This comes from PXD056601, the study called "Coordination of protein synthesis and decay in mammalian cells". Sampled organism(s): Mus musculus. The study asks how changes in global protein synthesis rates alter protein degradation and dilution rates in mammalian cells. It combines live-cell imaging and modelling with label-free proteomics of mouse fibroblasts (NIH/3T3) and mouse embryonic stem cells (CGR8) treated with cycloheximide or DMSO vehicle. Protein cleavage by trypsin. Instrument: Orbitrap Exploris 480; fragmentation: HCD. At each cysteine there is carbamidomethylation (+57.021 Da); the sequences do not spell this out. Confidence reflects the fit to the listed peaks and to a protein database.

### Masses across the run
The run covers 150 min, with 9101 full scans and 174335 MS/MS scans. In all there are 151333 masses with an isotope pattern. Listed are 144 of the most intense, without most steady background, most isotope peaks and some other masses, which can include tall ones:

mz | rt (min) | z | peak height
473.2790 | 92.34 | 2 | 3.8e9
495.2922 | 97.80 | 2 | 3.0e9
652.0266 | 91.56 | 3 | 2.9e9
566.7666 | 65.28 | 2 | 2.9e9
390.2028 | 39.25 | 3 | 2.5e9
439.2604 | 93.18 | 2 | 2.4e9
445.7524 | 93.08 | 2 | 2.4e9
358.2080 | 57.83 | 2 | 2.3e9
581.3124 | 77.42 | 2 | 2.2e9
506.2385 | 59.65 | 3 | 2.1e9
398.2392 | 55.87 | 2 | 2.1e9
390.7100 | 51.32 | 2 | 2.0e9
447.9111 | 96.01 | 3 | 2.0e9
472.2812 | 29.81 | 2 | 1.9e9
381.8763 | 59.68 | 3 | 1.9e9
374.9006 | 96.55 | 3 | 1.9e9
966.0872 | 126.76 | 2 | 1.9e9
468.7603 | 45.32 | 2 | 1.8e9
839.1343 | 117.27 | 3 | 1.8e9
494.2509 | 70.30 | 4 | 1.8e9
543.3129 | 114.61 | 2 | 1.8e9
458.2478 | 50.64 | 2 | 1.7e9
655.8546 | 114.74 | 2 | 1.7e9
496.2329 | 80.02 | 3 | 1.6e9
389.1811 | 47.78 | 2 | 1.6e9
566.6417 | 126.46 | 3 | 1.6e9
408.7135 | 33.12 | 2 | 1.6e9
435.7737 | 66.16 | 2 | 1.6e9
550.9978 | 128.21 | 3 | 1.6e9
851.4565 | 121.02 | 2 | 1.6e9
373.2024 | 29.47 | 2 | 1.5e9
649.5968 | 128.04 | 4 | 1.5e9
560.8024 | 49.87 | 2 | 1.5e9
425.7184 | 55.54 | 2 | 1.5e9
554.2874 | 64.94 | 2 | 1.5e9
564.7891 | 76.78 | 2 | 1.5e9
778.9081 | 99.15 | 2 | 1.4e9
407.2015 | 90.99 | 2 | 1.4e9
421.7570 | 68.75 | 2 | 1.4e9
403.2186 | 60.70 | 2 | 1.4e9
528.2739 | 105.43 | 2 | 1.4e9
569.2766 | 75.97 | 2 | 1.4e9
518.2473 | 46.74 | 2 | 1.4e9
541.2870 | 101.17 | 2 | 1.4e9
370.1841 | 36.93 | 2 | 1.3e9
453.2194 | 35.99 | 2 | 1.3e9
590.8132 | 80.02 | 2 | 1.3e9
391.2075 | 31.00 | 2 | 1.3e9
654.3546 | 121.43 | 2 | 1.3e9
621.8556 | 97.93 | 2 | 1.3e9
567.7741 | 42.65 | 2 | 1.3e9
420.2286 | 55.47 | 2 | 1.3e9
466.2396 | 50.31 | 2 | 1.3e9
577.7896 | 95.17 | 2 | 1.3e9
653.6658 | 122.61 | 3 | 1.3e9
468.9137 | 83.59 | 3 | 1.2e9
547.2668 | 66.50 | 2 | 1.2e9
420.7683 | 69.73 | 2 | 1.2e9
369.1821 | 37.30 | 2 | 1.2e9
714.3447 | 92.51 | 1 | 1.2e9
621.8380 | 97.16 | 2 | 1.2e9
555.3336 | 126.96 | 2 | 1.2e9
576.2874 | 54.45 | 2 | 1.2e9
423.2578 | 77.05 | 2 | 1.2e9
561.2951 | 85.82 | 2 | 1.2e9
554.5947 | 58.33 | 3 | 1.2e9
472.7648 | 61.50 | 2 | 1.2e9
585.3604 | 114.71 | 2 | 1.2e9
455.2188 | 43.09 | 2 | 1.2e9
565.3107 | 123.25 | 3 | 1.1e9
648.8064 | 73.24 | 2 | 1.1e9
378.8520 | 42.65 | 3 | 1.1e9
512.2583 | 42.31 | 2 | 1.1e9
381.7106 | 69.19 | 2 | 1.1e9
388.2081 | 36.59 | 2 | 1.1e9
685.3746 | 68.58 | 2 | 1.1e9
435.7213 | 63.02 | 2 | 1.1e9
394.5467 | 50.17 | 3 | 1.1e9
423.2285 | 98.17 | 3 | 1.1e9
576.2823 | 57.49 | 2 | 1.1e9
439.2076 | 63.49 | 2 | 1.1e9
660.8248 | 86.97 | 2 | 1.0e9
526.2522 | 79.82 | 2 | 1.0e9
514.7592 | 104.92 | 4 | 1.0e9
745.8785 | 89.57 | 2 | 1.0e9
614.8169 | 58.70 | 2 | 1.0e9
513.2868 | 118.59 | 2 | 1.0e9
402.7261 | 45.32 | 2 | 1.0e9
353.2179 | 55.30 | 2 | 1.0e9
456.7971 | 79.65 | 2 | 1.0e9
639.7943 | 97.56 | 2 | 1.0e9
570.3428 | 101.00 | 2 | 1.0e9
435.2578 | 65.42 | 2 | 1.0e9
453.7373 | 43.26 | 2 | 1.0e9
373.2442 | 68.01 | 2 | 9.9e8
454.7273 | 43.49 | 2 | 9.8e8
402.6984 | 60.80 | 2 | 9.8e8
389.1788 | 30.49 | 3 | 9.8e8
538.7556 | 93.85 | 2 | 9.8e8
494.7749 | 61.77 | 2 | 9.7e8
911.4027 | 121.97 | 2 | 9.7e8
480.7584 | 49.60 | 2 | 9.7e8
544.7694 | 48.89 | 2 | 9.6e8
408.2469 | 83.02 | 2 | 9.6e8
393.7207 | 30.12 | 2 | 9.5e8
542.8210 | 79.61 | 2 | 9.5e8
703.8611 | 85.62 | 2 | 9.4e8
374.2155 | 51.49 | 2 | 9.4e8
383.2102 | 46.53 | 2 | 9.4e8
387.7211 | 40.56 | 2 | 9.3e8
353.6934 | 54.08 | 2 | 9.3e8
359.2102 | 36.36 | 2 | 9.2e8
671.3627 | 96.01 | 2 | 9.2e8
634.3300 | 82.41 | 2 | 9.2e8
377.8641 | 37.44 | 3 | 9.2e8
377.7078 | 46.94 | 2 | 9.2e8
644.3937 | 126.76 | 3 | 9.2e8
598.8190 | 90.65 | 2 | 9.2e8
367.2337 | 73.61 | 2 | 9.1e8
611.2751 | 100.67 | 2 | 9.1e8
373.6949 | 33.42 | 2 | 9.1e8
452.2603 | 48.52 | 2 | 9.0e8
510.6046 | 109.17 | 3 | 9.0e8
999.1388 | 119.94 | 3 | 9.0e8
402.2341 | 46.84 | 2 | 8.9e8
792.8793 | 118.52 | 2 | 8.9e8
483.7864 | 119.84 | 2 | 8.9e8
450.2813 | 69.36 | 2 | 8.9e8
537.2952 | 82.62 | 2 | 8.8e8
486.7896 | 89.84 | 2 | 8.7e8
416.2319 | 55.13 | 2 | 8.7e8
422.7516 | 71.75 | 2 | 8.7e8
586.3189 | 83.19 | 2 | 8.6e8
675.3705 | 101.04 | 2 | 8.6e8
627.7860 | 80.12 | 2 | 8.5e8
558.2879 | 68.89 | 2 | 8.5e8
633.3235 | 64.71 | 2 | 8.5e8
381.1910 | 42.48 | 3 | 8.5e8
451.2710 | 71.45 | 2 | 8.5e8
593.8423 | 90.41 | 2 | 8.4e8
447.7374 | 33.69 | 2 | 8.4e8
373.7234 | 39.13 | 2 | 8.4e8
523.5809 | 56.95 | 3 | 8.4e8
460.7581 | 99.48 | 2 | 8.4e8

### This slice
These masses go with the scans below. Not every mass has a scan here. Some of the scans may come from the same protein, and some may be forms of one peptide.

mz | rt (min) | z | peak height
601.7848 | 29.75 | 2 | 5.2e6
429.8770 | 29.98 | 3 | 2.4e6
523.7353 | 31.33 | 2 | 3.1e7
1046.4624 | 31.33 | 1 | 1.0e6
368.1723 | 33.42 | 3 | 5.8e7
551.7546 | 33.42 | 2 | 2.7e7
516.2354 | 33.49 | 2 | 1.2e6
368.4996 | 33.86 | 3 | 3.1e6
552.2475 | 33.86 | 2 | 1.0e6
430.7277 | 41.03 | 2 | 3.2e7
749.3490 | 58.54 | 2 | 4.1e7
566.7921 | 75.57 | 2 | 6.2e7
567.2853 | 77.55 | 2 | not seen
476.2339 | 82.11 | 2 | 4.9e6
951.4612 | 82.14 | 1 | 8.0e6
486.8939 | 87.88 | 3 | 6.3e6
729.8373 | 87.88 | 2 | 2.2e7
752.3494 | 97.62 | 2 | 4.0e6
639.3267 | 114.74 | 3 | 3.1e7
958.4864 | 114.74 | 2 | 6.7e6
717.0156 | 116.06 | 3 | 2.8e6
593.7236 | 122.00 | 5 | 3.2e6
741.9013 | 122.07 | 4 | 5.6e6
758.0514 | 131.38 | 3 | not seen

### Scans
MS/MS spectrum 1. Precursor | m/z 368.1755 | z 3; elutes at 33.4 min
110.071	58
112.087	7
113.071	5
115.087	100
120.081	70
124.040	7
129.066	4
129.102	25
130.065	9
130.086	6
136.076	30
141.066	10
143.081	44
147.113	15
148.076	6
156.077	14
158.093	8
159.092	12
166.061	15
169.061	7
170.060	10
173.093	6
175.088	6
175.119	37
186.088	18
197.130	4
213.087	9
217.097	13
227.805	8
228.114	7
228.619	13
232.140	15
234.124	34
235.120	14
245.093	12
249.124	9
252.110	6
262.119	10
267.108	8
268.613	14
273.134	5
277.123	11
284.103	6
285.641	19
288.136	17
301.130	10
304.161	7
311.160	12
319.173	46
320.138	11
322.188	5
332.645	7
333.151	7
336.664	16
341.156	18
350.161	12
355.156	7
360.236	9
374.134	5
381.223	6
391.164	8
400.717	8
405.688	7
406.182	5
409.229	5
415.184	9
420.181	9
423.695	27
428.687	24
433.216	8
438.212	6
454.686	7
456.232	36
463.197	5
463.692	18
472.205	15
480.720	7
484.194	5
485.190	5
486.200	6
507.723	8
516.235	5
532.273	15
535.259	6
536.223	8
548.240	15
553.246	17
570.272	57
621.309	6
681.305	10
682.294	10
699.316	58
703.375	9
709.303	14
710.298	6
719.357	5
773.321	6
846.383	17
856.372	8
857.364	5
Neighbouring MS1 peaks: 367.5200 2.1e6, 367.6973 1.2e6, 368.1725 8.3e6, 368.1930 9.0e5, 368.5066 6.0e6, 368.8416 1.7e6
Possible peptides:
  AANFENHSGR, probability 0.90
Assigned peaks: Imm-H (110.071); Imm-R-NH3 (112.087); a_2 (115.087); Imm-F (120.081); b_2 (143.081); y_1-NH3 (158.093); y_1 (175.119); int(AN) (186.088); y_4²⁺ (228.619); y_2 (232.140); int(NF-CO) (234.124); int(NH) (252.110); int(NF) (262.119); y_5²⁺ (285.641); y_3 (319.173); y_6-H2O²⁺ (341.156); y_6²⁺ (350.161); int(NFE) (391.164); y_7-NH3²⁺ (415.184); y_7²⁺ (423.695); y_4 (456.232); y_8-NH3²⁺ (472.205); y_8²⁺ (480.720); y_9-NH3²⁺ (507.723); y_9²⁺ (516.235); y_5-NH3 (553.246); y_5 (570.272); y_6-H2O (681.305); y_6-NH3 (682.294); y_6 (699.316); y_7 (846.383)

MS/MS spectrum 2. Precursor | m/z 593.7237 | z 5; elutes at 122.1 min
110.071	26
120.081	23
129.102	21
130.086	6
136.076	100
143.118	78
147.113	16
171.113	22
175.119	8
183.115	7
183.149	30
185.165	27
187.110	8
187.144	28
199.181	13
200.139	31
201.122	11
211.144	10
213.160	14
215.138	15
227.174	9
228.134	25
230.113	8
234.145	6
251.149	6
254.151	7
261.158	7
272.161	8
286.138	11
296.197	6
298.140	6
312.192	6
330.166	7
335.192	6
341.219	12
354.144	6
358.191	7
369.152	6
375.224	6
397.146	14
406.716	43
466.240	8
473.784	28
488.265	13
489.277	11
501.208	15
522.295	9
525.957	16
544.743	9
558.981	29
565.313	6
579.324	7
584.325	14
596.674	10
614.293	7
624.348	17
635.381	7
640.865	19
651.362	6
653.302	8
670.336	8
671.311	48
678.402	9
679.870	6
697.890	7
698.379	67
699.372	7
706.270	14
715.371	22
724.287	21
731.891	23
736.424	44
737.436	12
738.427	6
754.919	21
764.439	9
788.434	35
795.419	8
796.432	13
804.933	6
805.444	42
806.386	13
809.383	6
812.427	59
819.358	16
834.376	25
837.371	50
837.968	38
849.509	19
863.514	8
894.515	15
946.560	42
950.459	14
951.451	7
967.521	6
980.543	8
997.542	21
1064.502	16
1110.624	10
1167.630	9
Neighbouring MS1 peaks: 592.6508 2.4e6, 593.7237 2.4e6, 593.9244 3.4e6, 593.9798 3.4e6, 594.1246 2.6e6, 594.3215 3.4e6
Possible peptides:
  DSGHPETLINLIVLSQHLGKPPEVTNR, probability 0.99
Assigned peaks: Imm-H (110.071); y_1 (175.119); int(EVT) (330.166); int(LIN) (341.219); y_6²⁺ (358.191); a_4 (369.152); b_4 (397.146); y_7²⁺ (406.716); int(LSQH) (466.240); y_13³⁺ (488.265); y_4 (489.277); y_14³⁺ (525.957); y_15³⁺ (558.981); y_16³⁺ (596.674); y_11²⁺ (624.348); y_12-NH3²⁺ (679.870); b_7-H2O (706.270); y_6 (715.371); b_7 (724.287); y_13²⁺ (731.891); y_14²⁺ (788.434); b_15²⁺ (795.419); a_8 (809.383); y_7 (812.427); b_8-H2O (819.358); b_8 (837.371); y_15²⁺ (837.968); y_16²⁺ (894.515); b_9 (950.459); y_9 (997.542); b_10 (1064.502); y_10 (1110.624)

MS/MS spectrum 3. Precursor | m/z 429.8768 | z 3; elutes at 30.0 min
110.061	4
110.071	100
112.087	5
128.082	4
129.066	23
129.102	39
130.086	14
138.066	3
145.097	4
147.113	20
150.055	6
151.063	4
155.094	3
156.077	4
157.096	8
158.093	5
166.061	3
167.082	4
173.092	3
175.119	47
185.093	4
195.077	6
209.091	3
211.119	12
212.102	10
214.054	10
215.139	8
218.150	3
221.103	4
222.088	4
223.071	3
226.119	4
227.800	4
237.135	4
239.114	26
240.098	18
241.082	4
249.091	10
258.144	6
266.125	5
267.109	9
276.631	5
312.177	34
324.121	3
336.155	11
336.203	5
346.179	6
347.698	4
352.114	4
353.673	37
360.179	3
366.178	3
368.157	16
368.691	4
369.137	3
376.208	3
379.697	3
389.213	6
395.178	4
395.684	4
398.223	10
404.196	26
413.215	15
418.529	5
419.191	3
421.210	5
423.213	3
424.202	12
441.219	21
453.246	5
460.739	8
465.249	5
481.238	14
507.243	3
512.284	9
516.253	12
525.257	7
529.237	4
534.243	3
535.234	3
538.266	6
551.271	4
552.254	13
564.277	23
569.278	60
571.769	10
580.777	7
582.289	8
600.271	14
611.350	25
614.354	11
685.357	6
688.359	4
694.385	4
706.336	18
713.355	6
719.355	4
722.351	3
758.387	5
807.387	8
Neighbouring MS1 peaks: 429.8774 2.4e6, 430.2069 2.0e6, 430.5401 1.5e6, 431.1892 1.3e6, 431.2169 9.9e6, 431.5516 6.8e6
Possible peptides:
  QQE(-h2o)LTHQEHR, probability 0.75
  anything else, probability 0.25
Assigned peaks: Imm-H (110.071); Imm-R-NH3 (112.087); y_1-NH3 (158.093); y_1 (175.119); int(LT) (215.139); b_2-H2O (239.114); b_2-NH3 (240.098); int(HQ) (266.125); int(EH) (267.109); y_4-NH3²⁺ (276.631); y_2 (312.177); y_5²⁺ (353.673); b_6²⁺ (360.179); b_3 (368.157); y_6-NH3²⁺ (395.684); y_6²⁺ (404.196); y_3-H2O (423.213); b_7²⁺ (424.202); y_3 (441.219); a_4 (453.246); y_7²⁺ (460.739); b_4 (481.238); y_8-H2O²⁺ (507.243); y_8²⁺ (516.253); y_4-H2O (551.271); y_4-NH3 (552.254); b_5-H2O (564.277); y_4 (569.278); y_9-NH3²⁺ (571.769); b_5 (582.289); y_5 (706.336); y_6 (807.387)

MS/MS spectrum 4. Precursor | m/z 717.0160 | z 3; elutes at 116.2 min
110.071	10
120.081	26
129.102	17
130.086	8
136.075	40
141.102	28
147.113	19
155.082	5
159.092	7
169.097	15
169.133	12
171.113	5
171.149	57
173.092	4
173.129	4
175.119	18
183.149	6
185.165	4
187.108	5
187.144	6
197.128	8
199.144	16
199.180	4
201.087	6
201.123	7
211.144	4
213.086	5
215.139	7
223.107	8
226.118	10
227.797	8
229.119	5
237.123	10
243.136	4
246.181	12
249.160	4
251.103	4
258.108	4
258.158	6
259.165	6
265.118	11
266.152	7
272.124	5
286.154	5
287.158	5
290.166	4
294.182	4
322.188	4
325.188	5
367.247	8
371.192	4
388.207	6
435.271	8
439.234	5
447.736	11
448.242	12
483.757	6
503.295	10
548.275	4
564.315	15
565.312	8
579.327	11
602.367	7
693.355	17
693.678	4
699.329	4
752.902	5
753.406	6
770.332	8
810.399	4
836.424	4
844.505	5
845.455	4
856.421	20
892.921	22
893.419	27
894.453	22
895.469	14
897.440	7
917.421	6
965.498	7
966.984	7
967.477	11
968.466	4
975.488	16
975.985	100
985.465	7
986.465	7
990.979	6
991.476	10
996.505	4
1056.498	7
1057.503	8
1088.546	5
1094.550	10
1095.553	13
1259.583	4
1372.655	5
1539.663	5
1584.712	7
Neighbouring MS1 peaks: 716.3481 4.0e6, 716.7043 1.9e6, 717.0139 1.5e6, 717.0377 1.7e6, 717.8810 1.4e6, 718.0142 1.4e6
Possible peptides:
  APPVPGAVSGGSGEVDELFDVK with a sodium ion in place of a proton (+21.982 Da) (unlocalised), probability 0.40
  anything else, probability 0.60
Assigned peaks: Imm-F (120.081); y_1-H2O (129.102); y_1-NH3 (130.086); a_2 (141.102); y_1 (147.113); b_2 (169.097); y_2 (246.181); b_3 (266.152); y_18²⁺ (892.921); y_18²⁺ isotope (893.419); y_8-H2O (968.466); y_20²⁺ (990.979); y_20²⁺ isotope (991.476); y_11 (1259.583)

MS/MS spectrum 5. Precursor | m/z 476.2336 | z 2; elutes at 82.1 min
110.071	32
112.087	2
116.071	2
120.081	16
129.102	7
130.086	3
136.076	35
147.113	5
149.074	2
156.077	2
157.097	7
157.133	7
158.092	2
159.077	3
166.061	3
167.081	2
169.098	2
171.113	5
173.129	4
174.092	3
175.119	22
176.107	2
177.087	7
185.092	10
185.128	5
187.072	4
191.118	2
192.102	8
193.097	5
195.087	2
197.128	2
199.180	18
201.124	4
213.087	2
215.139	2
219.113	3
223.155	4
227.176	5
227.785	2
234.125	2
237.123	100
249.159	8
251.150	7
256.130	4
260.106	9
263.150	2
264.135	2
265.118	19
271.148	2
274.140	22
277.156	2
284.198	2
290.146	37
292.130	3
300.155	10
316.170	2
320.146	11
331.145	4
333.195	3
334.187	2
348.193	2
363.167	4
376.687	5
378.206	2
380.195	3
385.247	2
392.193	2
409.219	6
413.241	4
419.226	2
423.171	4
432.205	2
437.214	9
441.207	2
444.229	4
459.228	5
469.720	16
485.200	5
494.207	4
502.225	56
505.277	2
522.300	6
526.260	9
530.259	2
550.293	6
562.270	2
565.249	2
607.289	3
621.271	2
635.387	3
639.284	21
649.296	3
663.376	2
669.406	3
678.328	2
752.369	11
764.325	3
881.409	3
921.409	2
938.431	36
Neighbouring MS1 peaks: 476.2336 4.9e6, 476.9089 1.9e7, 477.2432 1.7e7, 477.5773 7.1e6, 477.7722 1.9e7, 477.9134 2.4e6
Possible peptides:
  LAMQYAPSA, probability 0.90
Assigned peaks: Imm-Y (136.076); a_2 (157.133); y_2-H2O (159.077); y_2 (177.087); b_2 (185.128); y_3-H2O (256.130); y_3 (274.140); b_3 (316.170); b_4 (444.229); b_5 (607.289); b_6 (678.328)
Looks chimeric with: TYIIGELHPDDR [z=3] - y_1 (175.119); b_2 (265.118); y_2 (290.146); y_4 (502.225); y_5 (639.284); y_6 (752.369); y_7 (881.409); y_8 (938.431)

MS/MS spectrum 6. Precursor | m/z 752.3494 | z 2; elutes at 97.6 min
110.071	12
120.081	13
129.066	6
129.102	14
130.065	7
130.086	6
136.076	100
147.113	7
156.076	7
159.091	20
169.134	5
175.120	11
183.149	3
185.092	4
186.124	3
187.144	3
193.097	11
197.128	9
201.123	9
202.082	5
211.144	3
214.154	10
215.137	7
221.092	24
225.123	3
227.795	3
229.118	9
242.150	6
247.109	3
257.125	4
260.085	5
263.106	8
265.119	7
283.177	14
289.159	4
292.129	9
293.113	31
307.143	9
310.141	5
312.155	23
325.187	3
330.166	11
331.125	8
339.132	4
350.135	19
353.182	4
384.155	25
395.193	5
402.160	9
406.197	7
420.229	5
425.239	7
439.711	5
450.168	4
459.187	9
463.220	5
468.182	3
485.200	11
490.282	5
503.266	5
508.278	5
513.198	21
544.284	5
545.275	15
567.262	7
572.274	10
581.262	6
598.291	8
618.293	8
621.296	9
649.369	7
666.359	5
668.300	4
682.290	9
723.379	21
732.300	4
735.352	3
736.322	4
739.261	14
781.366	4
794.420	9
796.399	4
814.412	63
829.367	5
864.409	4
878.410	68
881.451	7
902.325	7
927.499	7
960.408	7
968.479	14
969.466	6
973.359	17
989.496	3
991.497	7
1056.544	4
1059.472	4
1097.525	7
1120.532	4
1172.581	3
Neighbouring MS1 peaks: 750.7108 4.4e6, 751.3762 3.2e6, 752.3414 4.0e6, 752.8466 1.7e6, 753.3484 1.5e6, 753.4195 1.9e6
Possible peptides:
  YGYEIPVDM(ox)LCK, probability 0.99
Assigned peaks: y_1-H2O (129.102); y_1-NH3 (130.086); Imm-Y (136.076); y_1 (147.113); a_2 (193.097); b_2 (221.092); y_2 (307.143); int(PVD) (312.155); int(GYE) (350.135); b_3 (384.155); int(YEI) (406.197); y_3 (420.229); int(IPVD) (425.239); y_7²⁺ (439.711); int(PVDM(ox)) (459.187); int(GYEI) (463.220); a_4 (485.200); y_4-CH4SO (503.266); b_4 (513.198); y_4 (567.262); int(PVDM(ox)L) (572.274); y_5-CH4SO (618.293); y_5 (682.290); int(PVDM(ox)LC) (732.300); y_7-CH4SO (814.412); y_7 (878.410); y_8-CH4SO (927.499); y_8 (991.497); y_9-CH4SO (1056.544); y_9 (1120.532)

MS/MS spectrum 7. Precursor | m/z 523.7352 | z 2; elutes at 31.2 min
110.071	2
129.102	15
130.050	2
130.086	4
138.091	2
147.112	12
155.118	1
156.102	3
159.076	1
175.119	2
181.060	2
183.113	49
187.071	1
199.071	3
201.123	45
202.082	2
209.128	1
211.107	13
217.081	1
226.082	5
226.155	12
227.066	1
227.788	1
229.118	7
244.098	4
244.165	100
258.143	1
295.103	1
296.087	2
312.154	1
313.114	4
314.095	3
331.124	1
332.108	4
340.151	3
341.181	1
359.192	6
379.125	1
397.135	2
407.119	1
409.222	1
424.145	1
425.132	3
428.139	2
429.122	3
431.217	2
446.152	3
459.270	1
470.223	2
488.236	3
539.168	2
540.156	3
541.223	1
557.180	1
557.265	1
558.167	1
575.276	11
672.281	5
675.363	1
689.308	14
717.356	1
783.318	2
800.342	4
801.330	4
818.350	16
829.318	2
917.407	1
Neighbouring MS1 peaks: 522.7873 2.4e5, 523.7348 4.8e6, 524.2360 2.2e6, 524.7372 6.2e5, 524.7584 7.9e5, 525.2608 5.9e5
Possible peptides:
  EVENSEDPK, probability 0.99
Assigned peaks: y_1-H2O (129.102); y_1-NH3 (130.086); y_1 (147.112); int(SE-H2O) (199.071); a_2 (201.123); int(NS) (202.082); b_2-H2O (211.107); int(SE) (217.081); y_2-H2O (226.155); b_2 (229.118); y_2 (244.165); int(ENS-H2O) (313.114); int(SED-H2O) (314.095); int(ENS) (331.124); int(SED) (332.108); b_3-H2O (340.151); y_3-H2O (341.181); y_3 (359.192); int(NSED) (446.152); y_4-H2O (470.223); y_4 (488.236); b_5-H2O (541.223); y_6-NH3 (672.281); y_6 (689.308); y_7-H2O (800.342); y_7-NH3 (801.330); y_7 (818.350)

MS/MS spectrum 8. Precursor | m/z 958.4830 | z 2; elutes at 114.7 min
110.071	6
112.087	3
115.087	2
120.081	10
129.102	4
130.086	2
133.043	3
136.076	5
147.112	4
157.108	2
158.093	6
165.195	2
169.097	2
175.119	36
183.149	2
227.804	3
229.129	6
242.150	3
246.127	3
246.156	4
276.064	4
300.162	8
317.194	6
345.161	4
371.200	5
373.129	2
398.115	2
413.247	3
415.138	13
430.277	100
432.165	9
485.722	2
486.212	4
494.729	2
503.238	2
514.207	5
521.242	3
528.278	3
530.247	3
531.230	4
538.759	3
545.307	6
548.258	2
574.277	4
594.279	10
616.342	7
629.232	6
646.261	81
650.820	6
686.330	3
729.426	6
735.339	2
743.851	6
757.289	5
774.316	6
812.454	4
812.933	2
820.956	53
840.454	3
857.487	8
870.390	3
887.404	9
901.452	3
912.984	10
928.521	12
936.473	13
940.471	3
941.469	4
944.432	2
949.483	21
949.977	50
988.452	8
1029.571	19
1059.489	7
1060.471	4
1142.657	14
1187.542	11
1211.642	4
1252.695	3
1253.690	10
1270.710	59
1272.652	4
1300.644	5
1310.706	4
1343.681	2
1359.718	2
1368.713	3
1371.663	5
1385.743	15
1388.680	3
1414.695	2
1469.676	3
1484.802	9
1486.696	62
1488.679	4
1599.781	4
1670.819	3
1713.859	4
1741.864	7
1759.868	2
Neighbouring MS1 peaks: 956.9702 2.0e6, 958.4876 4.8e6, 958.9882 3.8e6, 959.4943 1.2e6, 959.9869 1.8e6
Possible peptides:
  CDRVDQLTAQLADLAAR, probability 0.99
Assigned peaks: Imm-R-NH3 (112.087); a_1 (133.043); y_1-H2O (157.108); y_1-NH3 (158.093); y_1 (175.119); y_2-NH3 (229.129); int(QL) (242.150); y_2 (246.156); b_2 (276.064); y_3 (317.194); y_4-NH3 (413.247); b_3-NH3 (415.138); y_4 (430.277); b_3 (432.165); b_8-H2O²⁺ (485.722); b_8-NH3²⁺ (486.212); b_8²⁺ (494.729); a_4 (503.238); b_4-NH3 (514.207); b_9-H2O²⁺ (521.242); y_5-NH3 (528.278); b_9²⁺ (530.247); b_4 (531.230); y_5 (545.307); b_10²⁺ (594.279); y_6 (616.342); b_5-NH3 (629.232); b_5 (646.261); b_11²⁺ (650.820); y_7 (729.426); b_13-NH3²⁺ (735.339); b_13²⁺ (743.851); b_6-NH3 (757.289); b_6 (774.316); y_15²⁺ (820.956); y_8-NH3 (840.454); y_8 (857.487); b_7 (887.404); y_9 (928.521); p-H2O²⁺ (949.483); p-NH3²⁺ (949.977); b_8 (988.452); y_10 (1029.571); b_9 (1059.489); y_11 (1142.657); b_10 (1187.542); y_12-H2O (1252.695); y_12-NH3 (1253.690); y_12 (1270.710); b_11 (1300.644); a_12 (1343.681); y_13-NH3 (1368.713); b_12 (1371.663); y_13 (1385.743); b_13-NH3 (1469.676); y_14 (1484.802); b_13 (1486.696); b_14 (1599.781); b_15 (1670.819); a_16 (1713.859); b_16 (1741.864)

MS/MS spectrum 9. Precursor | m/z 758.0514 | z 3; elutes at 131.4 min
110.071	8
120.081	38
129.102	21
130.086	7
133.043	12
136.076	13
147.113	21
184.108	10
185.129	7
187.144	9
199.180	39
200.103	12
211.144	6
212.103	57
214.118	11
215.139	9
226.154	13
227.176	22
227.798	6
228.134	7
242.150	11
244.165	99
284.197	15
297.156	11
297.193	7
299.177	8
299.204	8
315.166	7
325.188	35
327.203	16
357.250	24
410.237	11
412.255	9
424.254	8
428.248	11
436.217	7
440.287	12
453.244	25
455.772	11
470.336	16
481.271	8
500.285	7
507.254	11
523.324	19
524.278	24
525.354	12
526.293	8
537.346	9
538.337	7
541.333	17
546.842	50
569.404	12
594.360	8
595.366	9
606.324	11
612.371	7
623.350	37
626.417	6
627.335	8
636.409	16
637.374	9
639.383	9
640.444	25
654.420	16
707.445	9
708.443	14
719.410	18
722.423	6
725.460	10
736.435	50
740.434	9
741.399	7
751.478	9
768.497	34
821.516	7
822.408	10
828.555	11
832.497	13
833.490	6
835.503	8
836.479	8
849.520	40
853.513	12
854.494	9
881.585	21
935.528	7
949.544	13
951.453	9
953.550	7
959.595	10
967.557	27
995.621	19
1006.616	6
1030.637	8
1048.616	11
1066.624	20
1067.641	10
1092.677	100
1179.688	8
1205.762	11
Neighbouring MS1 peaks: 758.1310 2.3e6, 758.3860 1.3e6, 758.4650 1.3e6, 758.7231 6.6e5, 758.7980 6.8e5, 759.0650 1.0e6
Possible peptides:
  TLHQGDGLECMAMTIQILLK, probability 0.90
Assigned peaks: Imm-H (110.071); y_1-H2O (129.102); y_1-NH3 (130.086); Imm-C(cam) (133.043); y_1 (147.113); y_3²⁺ (187.144); b_2 (215.139); y_5-NH3²⁺ (299.204); b_8 (822.408); y_7 (828.555); b_9 (951.453); y_8 (959.595); y_9 (1030.637)

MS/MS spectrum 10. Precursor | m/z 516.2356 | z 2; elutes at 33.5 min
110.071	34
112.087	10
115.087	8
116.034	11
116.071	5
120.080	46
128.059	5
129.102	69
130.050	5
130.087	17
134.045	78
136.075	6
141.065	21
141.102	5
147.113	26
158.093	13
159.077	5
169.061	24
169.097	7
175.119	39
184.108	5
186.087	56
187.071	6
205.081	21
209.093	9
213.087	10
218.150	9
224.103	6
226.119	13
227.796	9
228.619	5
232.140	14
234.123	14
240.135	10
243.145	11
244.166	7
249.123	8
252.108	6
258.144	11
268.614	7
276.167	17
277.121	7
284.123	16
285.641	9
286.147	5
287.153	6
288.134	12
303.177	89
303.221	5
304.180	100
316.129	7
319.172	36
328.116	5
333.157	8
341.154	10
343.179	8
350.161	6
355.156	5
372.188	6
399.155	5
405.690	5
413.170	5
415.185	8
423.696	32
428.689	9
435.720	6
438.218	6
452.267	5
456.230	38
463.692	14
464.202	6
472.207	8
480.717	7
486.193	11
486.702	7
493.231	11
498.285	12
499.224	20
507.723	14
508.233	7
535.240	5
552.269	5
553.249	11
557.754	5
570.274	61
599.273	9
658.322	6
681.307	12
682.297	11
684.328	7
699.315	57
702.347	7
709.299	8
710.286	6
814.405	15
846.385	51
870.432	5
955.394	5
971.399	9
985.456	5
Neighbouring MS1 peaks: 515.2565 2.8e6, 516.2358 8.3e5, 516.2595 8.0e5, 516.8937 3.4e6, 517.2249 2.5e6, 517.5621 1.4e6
Against scan 1, this peptide measures about 71.05 Da lighter. Shared peaks include that scan's y_4²⁺, y_5, y_5²⁺, y_6, y_6²⁺, y_7, y_7²⁺ and y_8²⁺.
Possible peptides:
  ANFENHSGR, probability 0.99
Assigned peaks: Imm-H (110.071); Imm-R-NH3 (112.087); Imm-F (120.080); a_2 (158.093); b_2-NH3 (169.061); y_1 (175.119); b_2 (186.087); y_4²⁺ (228.619); y_2 (232.140); int(NH) (252.108); y_5²⁺ (285.641); b_3-NH3 (316.129); y_3 (319.172); b_3 (333.157); y_6-H2O²⁺ (341.154); y_6²⁺ (350.161); y_7-NH3²⁺ (415.185); y_7²⁺ (423.696); y_4-H2O (438.218); y_4 (456.230); y_8-NH3²⁺ (472.207); y_8²⁺ (480.717); p-NH3²⁺ (507.723); y_5-NH3 (553.249); y_5 (570.274); y_6-H2O (681.307); y_6 (699.315); y_7 (846.385)

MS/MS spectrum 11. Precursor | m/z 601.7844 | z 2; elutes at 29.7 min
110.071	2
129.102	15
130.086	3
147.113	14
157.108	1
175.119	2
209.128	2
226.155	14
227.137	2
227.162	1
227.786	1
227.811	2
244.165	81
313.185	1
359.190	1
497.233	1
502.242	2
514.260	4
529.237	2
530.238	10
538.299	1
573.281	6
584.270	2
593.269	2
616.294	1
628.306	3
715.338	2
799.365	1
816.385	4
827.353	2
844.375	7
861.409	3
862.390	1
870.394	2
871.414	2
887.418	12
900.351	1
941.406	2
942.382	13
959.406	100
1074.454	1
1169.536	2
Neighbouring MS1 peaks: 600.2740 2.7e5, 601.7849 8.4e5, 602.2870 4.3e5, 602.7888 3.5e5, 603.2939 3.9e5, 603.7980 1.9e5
Relative to scan 7, the neutral mass is about 156.10 Da heavier. The peaks in common include that scan's y_1, y_2 and y_3.
Possible peptides:
  REVENSEDPK, probability 0.99
Assigned peaks: y_1-H2O (129.102); y_1-NH3 (130.086); y_1 (147.113); y_2-H2O (226.155); y_2-NH3 (227.137); y_2 (244.165); y_3 (359.190); b_4-NH3 (497.233); b_4 (514.260); p-NH3²⁺ (593.269); b_5 (628.306); b_6 (715.338); a_7 (816.385); b_7-NH3 (827.353); b_7 (844.375); b_8-H2O (941.406); b_8-NH3 (942.382); b_8 (959.406)

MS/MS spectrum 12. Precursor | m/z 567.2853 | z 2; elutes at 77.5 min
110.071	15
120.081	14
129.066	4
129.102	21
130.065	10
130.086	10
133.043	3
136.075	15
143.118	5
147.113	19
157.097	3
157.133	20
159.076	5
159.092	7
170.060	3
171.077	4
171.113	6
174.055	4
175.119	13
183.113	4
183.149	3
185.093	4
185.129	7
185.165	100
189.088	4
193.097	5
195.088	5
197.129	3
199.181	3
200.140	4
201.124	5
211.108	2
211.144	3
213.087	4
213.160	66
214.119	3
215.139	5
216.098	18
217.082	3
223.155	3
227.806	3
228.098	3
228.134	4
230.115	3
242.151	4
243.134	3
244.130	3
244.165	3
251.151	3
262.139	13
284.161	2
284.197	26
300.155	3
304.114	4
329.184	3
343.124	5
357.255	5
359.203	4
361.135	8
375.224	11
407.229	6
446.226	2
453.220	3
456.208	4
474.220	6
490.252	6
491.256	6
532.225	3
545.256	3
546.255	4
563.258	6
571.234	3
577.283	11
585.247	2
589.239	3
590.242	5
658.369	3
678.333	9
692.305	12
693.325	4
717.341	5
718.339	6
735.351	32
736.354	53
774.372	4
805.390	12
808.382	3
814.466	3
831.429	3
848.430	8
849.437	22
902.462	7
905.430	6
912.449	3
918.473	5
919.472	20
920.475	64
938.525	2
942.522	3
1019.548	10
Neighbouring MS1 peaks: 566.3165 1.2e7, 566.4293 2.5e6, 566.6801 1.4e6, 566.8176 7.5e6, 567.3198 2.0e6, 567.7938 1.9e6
Possible peptides:
  TNLLQ(deam)VCER, probability 0.60
  anything else, probability 0.40
Assigned peaks: Imm-C(cam) (133.043); y_1 (175.119); b_2 (216.098); b_3 (329.184); y_4-H2O (545.256); y_4 (563.258); y_5 (692.305); y_6 (805.390); y_7 (918.473)

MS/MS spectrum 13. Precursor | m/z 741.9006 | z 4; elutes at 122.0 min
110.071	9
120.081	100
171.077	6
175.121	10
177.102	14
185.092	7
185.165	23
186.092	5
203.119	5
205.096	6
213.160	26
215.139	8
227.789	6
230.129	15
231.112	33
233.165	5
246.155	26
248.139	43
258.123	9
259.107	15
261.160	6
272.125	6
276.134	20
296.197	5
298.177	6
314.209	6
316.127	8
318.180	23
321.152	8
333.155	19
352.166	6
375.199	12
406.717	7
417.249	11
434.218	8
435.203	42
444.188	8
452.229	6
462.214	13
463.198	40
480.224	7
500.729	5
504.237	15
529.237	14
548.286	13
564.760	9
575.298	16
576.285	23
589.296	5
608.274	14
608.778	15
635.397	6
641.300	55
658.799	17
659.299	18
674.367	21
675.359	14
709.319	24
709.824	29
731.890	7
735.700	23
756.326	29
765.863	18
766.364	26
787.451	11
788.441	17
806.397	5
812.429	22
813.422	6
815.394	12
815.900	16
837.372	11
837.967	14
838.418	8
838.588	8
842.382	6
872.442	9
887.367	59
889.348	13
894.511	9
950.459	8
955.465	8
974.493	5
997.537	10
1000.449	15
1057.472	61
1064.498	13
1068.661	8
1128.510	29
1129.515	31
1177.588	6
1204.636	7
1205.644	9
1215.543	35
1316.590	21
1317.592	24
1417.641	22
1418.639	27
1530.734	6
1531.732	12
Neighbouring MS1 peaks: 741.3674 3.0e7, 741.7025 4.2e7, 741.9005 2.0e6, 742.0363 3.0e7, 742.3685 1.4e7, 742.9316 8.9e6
Same neutral mass as scan 2, in a different charge state and at about the same time. Shared peaks include that scan's y_1, y_7, y_7²⁺, y_9, y_13²⁺, y_14²⁺, y_15²⁺ and y_16²⁺.
Possible peptides:
  DSGHPETLINLIVLSQHLGKPPEVTNR, probability 0.90
Assigned peaks: Imm-H (110.071); y_1 (175.121); y_7²⁺ (406.717); b_11²⁺ (589.296); y_13²⁺ (731.890); y_14²⁺ (788.441); y_7 (812.429); b_8 (837.372); y_15²⁺ (837.967); y_16²⁺ (894.511); b_9 (950.459); y_9 (997.537); b_10 (1064.498); b_11 (1177.588)
Looks chimeric with: QFGFIVLTTSAGIMDHEEAR [z=3] - y_2 (246.155); b_2 (276.134); b_3 (333.155); y_3 (375.199); b_4 (480.224); y_5 (641.300); y_6 (756.326); y_7 (887.367); y_8 (1000.449); y_9 (1057.472); y_10 (1128.510); y_11 (1215.543); y_12 (1316.590); y_13 (1417.641); y_14 (1530.734)

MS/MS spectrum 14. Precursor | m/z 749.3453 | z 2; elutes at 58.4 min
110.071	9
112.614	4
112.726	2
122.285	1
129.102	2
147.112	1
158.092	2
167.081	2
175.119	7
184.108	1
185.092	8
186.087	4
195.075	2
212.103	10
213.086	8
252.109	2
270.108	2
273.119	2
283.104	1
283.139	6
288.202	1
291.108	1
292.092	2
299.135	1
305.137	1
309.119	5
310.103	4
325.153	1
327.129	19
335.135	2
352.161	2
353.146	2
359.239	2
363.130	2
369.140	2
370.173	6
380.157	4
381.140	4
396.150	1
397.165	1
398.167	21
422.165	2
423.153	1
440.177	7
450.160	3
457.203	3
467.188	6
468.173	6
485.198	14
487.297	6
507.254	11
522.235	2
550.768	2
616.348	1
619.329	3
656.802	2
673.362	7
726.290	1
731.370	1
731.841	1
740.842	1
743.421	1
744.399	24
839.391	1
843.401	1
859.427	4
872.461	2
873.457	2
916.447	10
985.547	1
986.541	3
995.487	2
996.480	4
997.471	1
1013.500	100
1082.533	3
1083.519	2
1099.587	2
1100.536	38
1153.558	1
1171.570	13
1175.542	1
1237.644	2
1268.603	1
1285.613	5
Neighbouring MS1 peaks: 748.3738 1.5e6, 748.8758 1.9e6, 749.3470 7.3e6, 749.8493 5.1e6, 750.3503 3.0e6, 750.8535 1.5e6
Possible peptides:
  DPNASPGDAGEQAIR, probability 0.90
Assigned peaks: y_1-NH3 (158.092); y_1 (175.119); int(PN-CO) (184.108); a_2 (185.092); int(NA) (186.087); b_2-H2O (195.075); int(PN) (212.103); b_2 (213.086); int(PGD) (270.108); int(NAS) (273.119); int(PNA) (283.139); y_2 (288.202); a_3 (299.135); b_3-H2O (309.119); b_3-NH3 (310.103); b_3 (327.129); y_3 (359.239); a_4 (370.173); b_4-H2O (380.157); b_4-NH3 (381.140); b_4 (398.167); a_5 (457.203); b_5-H2O (467.188); b_5-NH3 (468.173); b_5 (485.198); y_4 (487.297); y_10²⁺ (507.254); y_11²⁺ (550.768); y_6 (673.362); p-NH3²⁺ (740.842); y_7 (744.399); y_8 (859.427); y_9 (916.447); y_10-H2O (995.487); y_10-NH3 (996.480); y_10 (1013.500); y_11 (1100.536); y_12-H2O (1153.558); y_12 (1171.570); y_13 (1285.613)

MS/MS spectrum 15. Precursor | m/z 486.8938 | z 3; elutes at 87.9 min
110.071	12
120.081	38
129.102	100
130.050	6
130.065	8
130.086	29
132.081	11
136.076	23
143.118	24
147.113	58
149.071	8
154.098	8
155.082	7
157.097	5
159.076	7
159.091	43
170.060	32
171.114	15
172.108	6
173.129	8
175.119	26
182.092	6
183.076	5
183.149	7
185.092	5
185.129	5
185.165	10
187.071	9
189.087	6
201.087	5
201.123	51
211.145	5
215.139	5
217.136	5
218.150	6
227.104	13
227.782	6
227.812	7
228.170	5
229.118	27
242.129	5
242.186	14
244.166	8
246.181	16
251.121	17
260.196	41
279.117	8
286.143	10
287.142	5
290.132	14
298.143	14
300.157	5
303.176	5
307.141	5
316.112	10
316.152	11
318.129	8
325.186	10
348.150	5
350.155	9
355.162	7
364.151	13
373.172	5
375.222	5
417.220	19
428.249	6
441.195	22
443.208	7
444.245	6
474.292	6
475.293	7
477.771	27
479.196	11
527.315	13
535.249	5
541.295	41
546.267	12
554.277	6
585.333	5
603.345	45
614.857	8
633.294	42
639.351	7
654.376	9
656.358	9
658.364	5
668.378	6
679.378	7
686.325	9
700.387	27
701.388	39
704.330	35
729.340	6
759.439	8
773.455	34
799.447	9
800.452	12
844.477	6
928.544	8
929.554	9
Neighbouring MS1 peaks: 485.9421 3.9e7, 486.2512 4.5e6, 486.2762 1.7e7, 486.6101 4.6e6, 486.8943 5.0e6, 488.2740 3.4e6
Possible peptides:
  MFAEYLASENQR, probability 0.99
Assigned peaks: Imm-F (120.081); Imm-Y (136.076); y_1 (175.119); a_2 (251.121); b_2 (279.117); y_2 (303.176); b_3 (350.155); y_3 (417.220); b_4 (479.196); y_4 (546.267); y_5 (633.294); y_6-H2O (686.325); y_6 (704.330)
Looks chimeric with: VEGEIKVPEVDIK [z=3] - y_1 (147.113); b_2 (229.118); y_2 (260.196); y_3 (375.222); y_4 (474.292); b_6 (656.358); y_6 (700.387)

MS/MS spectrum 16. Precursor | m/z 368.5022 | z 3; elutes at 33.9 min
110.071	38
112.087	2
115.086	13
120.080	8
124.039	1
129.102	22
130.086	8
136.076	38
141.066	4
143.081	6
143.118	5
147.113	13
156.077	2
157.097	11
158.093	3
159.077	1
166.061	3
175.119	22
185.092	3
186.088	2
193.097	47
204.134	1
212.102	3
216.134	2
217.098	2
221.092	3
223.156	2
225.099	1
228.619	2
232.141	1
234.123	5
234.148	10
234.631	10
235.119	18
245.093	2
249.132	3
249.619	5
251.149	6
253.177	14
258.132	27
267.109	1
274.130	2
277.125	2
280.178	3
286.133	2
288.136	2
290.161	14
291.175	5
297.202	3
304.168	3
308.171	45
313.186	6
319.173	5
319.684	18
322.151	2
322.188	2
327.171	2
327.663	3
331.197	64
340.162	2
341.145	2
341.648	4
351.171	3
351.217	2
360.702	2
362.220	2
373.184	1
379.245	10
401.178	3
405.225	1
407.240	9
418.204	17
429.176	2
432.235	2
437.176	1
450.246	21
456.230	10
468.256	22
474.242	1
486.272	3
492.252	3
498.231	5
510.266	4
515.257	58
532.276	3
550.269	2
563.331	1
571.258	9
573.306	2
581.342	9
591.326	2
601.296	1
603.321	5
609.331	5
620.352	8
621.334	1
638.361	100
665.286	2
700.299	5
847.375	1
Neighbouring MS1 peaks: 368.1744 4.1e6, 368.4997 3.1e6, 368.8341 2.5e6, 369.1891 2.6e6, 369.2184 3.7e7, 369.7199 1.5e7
Relative to scan 1, this peptide measures about 0.98 Da heavier. Recurring here: scan 1's b_2, y_1, y_2, y_3, y_4 and y_4²⁺. Shifted by that mass, divided by the ion's charge: that scan's y_5 to 571.258, y_5²⁺ to 286.133, y_6 to 700.299, y_7 to 847.375.
Possible peptides:
  AANFEN(deam)HSGR, probability 0.90
Assigned peaks: Imm-H (110.071); Imm-R-NH3 (112.087); a_2 (115.086); Imm-F (120.080); b_2 (143.081); y_1-NH3 (158.093); y_1 (175.119); y_4²⁺ (228.619); y_2 (232.141); y_5-H2O²⁺ (277.125); y_5²⁺ (286.133); y_3 (319.173); y_6-H2O²⁺ (341.648); y_4 (456.230); y_5 (571.258); y_6 (700.299); y_7 (847.375)

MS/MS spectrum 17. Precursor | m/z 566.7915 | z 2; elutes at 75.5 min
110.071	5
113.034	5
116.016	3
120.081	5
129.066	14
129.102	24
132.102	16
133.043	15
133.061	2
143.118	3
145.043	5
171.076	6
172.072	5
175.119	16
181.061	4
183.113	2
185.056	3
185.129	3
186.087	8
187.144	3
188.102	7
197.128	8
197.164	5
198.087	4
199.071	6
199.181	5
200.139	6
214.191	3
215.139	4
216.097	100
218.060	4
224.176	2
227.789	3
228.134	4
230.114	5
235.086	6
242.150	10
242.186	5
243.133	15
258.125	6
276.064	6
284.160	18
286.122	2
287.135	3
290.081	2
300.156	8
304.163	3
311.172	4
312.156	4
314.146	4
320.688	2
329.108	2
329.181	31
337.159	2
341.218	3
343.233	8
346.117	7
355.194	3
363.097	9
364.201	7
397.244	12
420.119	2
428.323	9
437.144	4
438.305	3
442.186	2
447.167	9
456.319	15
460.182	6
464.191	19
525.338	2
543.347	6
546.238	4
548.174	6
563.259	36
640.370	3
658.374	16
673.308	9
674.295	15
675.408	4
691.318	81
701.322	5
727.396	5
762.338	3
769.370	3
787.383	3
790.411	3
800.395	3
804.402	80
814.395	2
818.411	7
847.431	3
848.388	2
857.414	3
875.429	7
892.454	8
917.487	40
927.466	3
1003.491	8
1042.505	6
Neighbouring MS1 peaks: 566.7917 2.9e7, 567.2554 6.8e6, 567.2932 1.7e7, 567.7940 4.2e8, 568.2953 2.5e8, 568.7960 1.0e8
Possible peptides:
  TNLLQVCER, probability 0.99
Assigned peaks: Imm-C(cam) (133.043); y_1 (175.119); a_2 (188.102); b_2-H2O (198.087); b_2-NH3 (199.071); int(NL-CO) (200.139); b_2 (216.097); int(NL) (228.134); int(LQ) (242.150); y_2-NH3 (287.135); int(CE) (290.081); y_2 (304.163); b_3-H2O (311.172); b_3-NH3 (312.156); b_3 (329.181); y_5-H2O²⁺ (337.159); int(NLL) (341.218); y_3-NH3 (447.167); y_3 (464.191); y_4-NH3 (546.238); y_4 (563.259); y_5-H2O (673.308); y_5-NH3 (674.295); y_5 (691.318); y_6-NH3 (787.383); y_6 (804.402); y_7 (917.487)

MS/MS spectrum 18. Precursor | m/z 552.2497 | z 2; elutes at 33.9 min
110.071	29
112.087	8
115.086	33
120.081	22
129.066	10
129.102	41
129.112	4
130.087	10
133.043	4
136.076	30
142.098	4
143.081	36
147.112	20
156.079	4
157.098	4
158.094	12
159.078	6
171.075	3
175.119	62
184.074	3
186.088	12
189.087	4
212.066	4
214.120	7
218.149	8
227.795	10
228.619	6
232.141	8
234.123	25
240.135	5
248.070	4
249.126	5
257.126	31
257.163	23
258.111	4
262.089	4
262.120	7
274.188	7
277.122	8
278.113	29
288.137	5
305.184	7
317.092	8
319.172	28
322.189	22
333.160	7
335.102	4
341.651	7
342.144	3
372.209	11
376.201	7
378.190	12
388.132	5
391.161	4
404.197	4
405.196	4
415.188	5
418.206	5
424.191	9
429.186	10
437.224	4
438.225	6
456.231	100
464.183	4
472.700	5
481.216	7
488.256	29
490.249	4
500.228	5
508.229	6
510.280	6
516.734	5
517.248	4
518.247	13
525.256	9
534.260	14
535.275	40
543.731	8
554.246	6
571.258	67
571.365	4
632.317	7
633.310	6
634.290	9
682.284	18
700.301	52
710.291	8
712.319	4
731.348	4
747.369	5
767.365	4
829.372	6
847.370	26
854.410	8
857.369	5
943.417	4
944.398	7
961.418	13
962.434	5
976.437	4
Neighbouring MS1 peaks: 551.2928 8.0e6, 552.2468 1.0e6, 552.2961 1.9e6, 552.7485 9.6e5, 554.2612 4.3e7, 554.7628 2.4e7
The same neutral mass as scan 16, in a different charge state and at about the same time. The peaks in common include that scan's b_2, y_1, y_2, y_3, y_4, y_5, y_6 and y_7.
Possible peptides:
  AANFEN(deam)HSGR, probability 0.99
Assigned peaks: Imm-H (110.071); Imm-R-NH3 (112.087); a_2 (115.086); Imm-F (120.081); Imm-R (129.112); b_2 (143.081); y_1-NH3 (158.094); y_1 (175.119); int(AN) (186.088); y_2 (232.141); int(NF-CO) (234.123); b_3 (257.126); int(NF) (262.120); y_5-H2O²⁺ (277.122); y_3 (319.172); y_6-H2O²⁺ (341.651); y_6-NH3²⁺ (342.144); a_4 (376.201); int(NFE) (391.161); b_4 (404.197); y_7-H2O²⁺ (415.188); y_7²⁺ (424.191); y_4-H2O (438.225); y_4 (456.231); y_8-NH3²⁺ (472.700); y_8²⁺ (481.216); y_9²⁺ (516.734); p-NH3²⁺ (543.731); y_5 (571.258); y_6-H2O (682.284); y_6 (700.301); y_7-H2O (829.372); y_7 (847.370); y_8-H2O (943.417); y_8-NH3 (944.398); y_8 (961.418)

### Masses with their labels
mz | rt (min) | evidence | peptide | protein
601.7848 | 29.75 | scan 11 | REVENSEDPK | Vcl
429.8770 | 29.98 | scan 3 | QQE(-h2o)LTHQEHR (uncertain) | Vcl, if the peptide is right
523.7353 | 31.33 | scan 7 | EVENSEDPK | Vcl
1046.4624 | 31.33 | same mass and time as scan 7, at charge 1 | EVENSEDPK | Vcl
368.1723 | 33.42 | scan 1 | AANFENHSGR | Vcl
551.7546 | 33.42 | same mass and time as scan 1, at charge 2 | AANFENHSGR | Vcl
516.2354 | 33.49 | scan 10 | ANFENHSGR | Vcl
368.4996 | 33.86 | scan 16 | AANFEN(deam)HSGR | Vcl
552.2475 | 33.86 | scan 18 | AANFEN(deam)HSGR | Vcl
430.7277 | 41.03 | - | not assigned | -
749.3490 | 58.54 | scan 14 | DPNASPGDAGEQAIR | Vcl
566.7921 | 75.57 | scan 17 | TNLLQVCER | Vcl
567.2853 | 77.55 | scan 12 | TNLLQ(deam)VCER (uncertain) | Vcl, if the peptide is right
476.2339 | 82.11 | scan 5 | LAMQYAPSA | Cope
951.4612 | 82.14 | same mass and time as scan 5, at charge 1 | LAMQYAPSA | Cope
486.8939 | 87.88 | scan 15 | MFAEYLASENQR | Cope
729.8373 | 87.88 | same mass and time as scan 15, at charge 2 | MFAEYLASENQR | Cope
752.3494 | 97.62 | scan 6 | YGYEIPVDM(ox)LCK | Psma6
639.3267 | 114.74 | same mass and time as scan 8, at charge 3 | CDRVDQLTAQLADLAAR | Vcl
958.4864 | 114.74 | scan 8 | CDRVDQLTAQLADLAAR | Vcl
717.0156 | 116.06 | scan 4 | APPVPGAVSGGSGEVDELFDVK, carrying a sodium ion in place of a proton (+21.982 Da) at an undetermined site (only a guess) | Cope, if the peptide is right
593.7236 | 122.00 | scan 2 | DSGHPETLINLIVLSQHLGKPPEVTNR | Cope
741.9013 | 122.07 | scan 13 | DSGHPETLINLIVLSQHLGKPPEVTNR | Cope
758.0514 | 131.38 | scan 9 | TLHQGDGLECMAMTIQILLK | Cope

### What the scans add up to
- Scans 1, 7, 8, 10, 11, 14, 16, 17 and 18: 7 peptides of Vinculin (Vcl, Q64727). These scans cover residues 286-300, 545-561, 630-639, 769-778 and 979-987 of its 1066 residues. Scans 3 and 12 may belong here too.
- Scans 2, 5, 9, 13 and 15: 4 peptides of Coatomer subunit epsilon (Cope, O89079). These scans cover residues 86-97, 139-158, 246-272 and 300-308 of its 308 residues. Scan 4 may belong here too.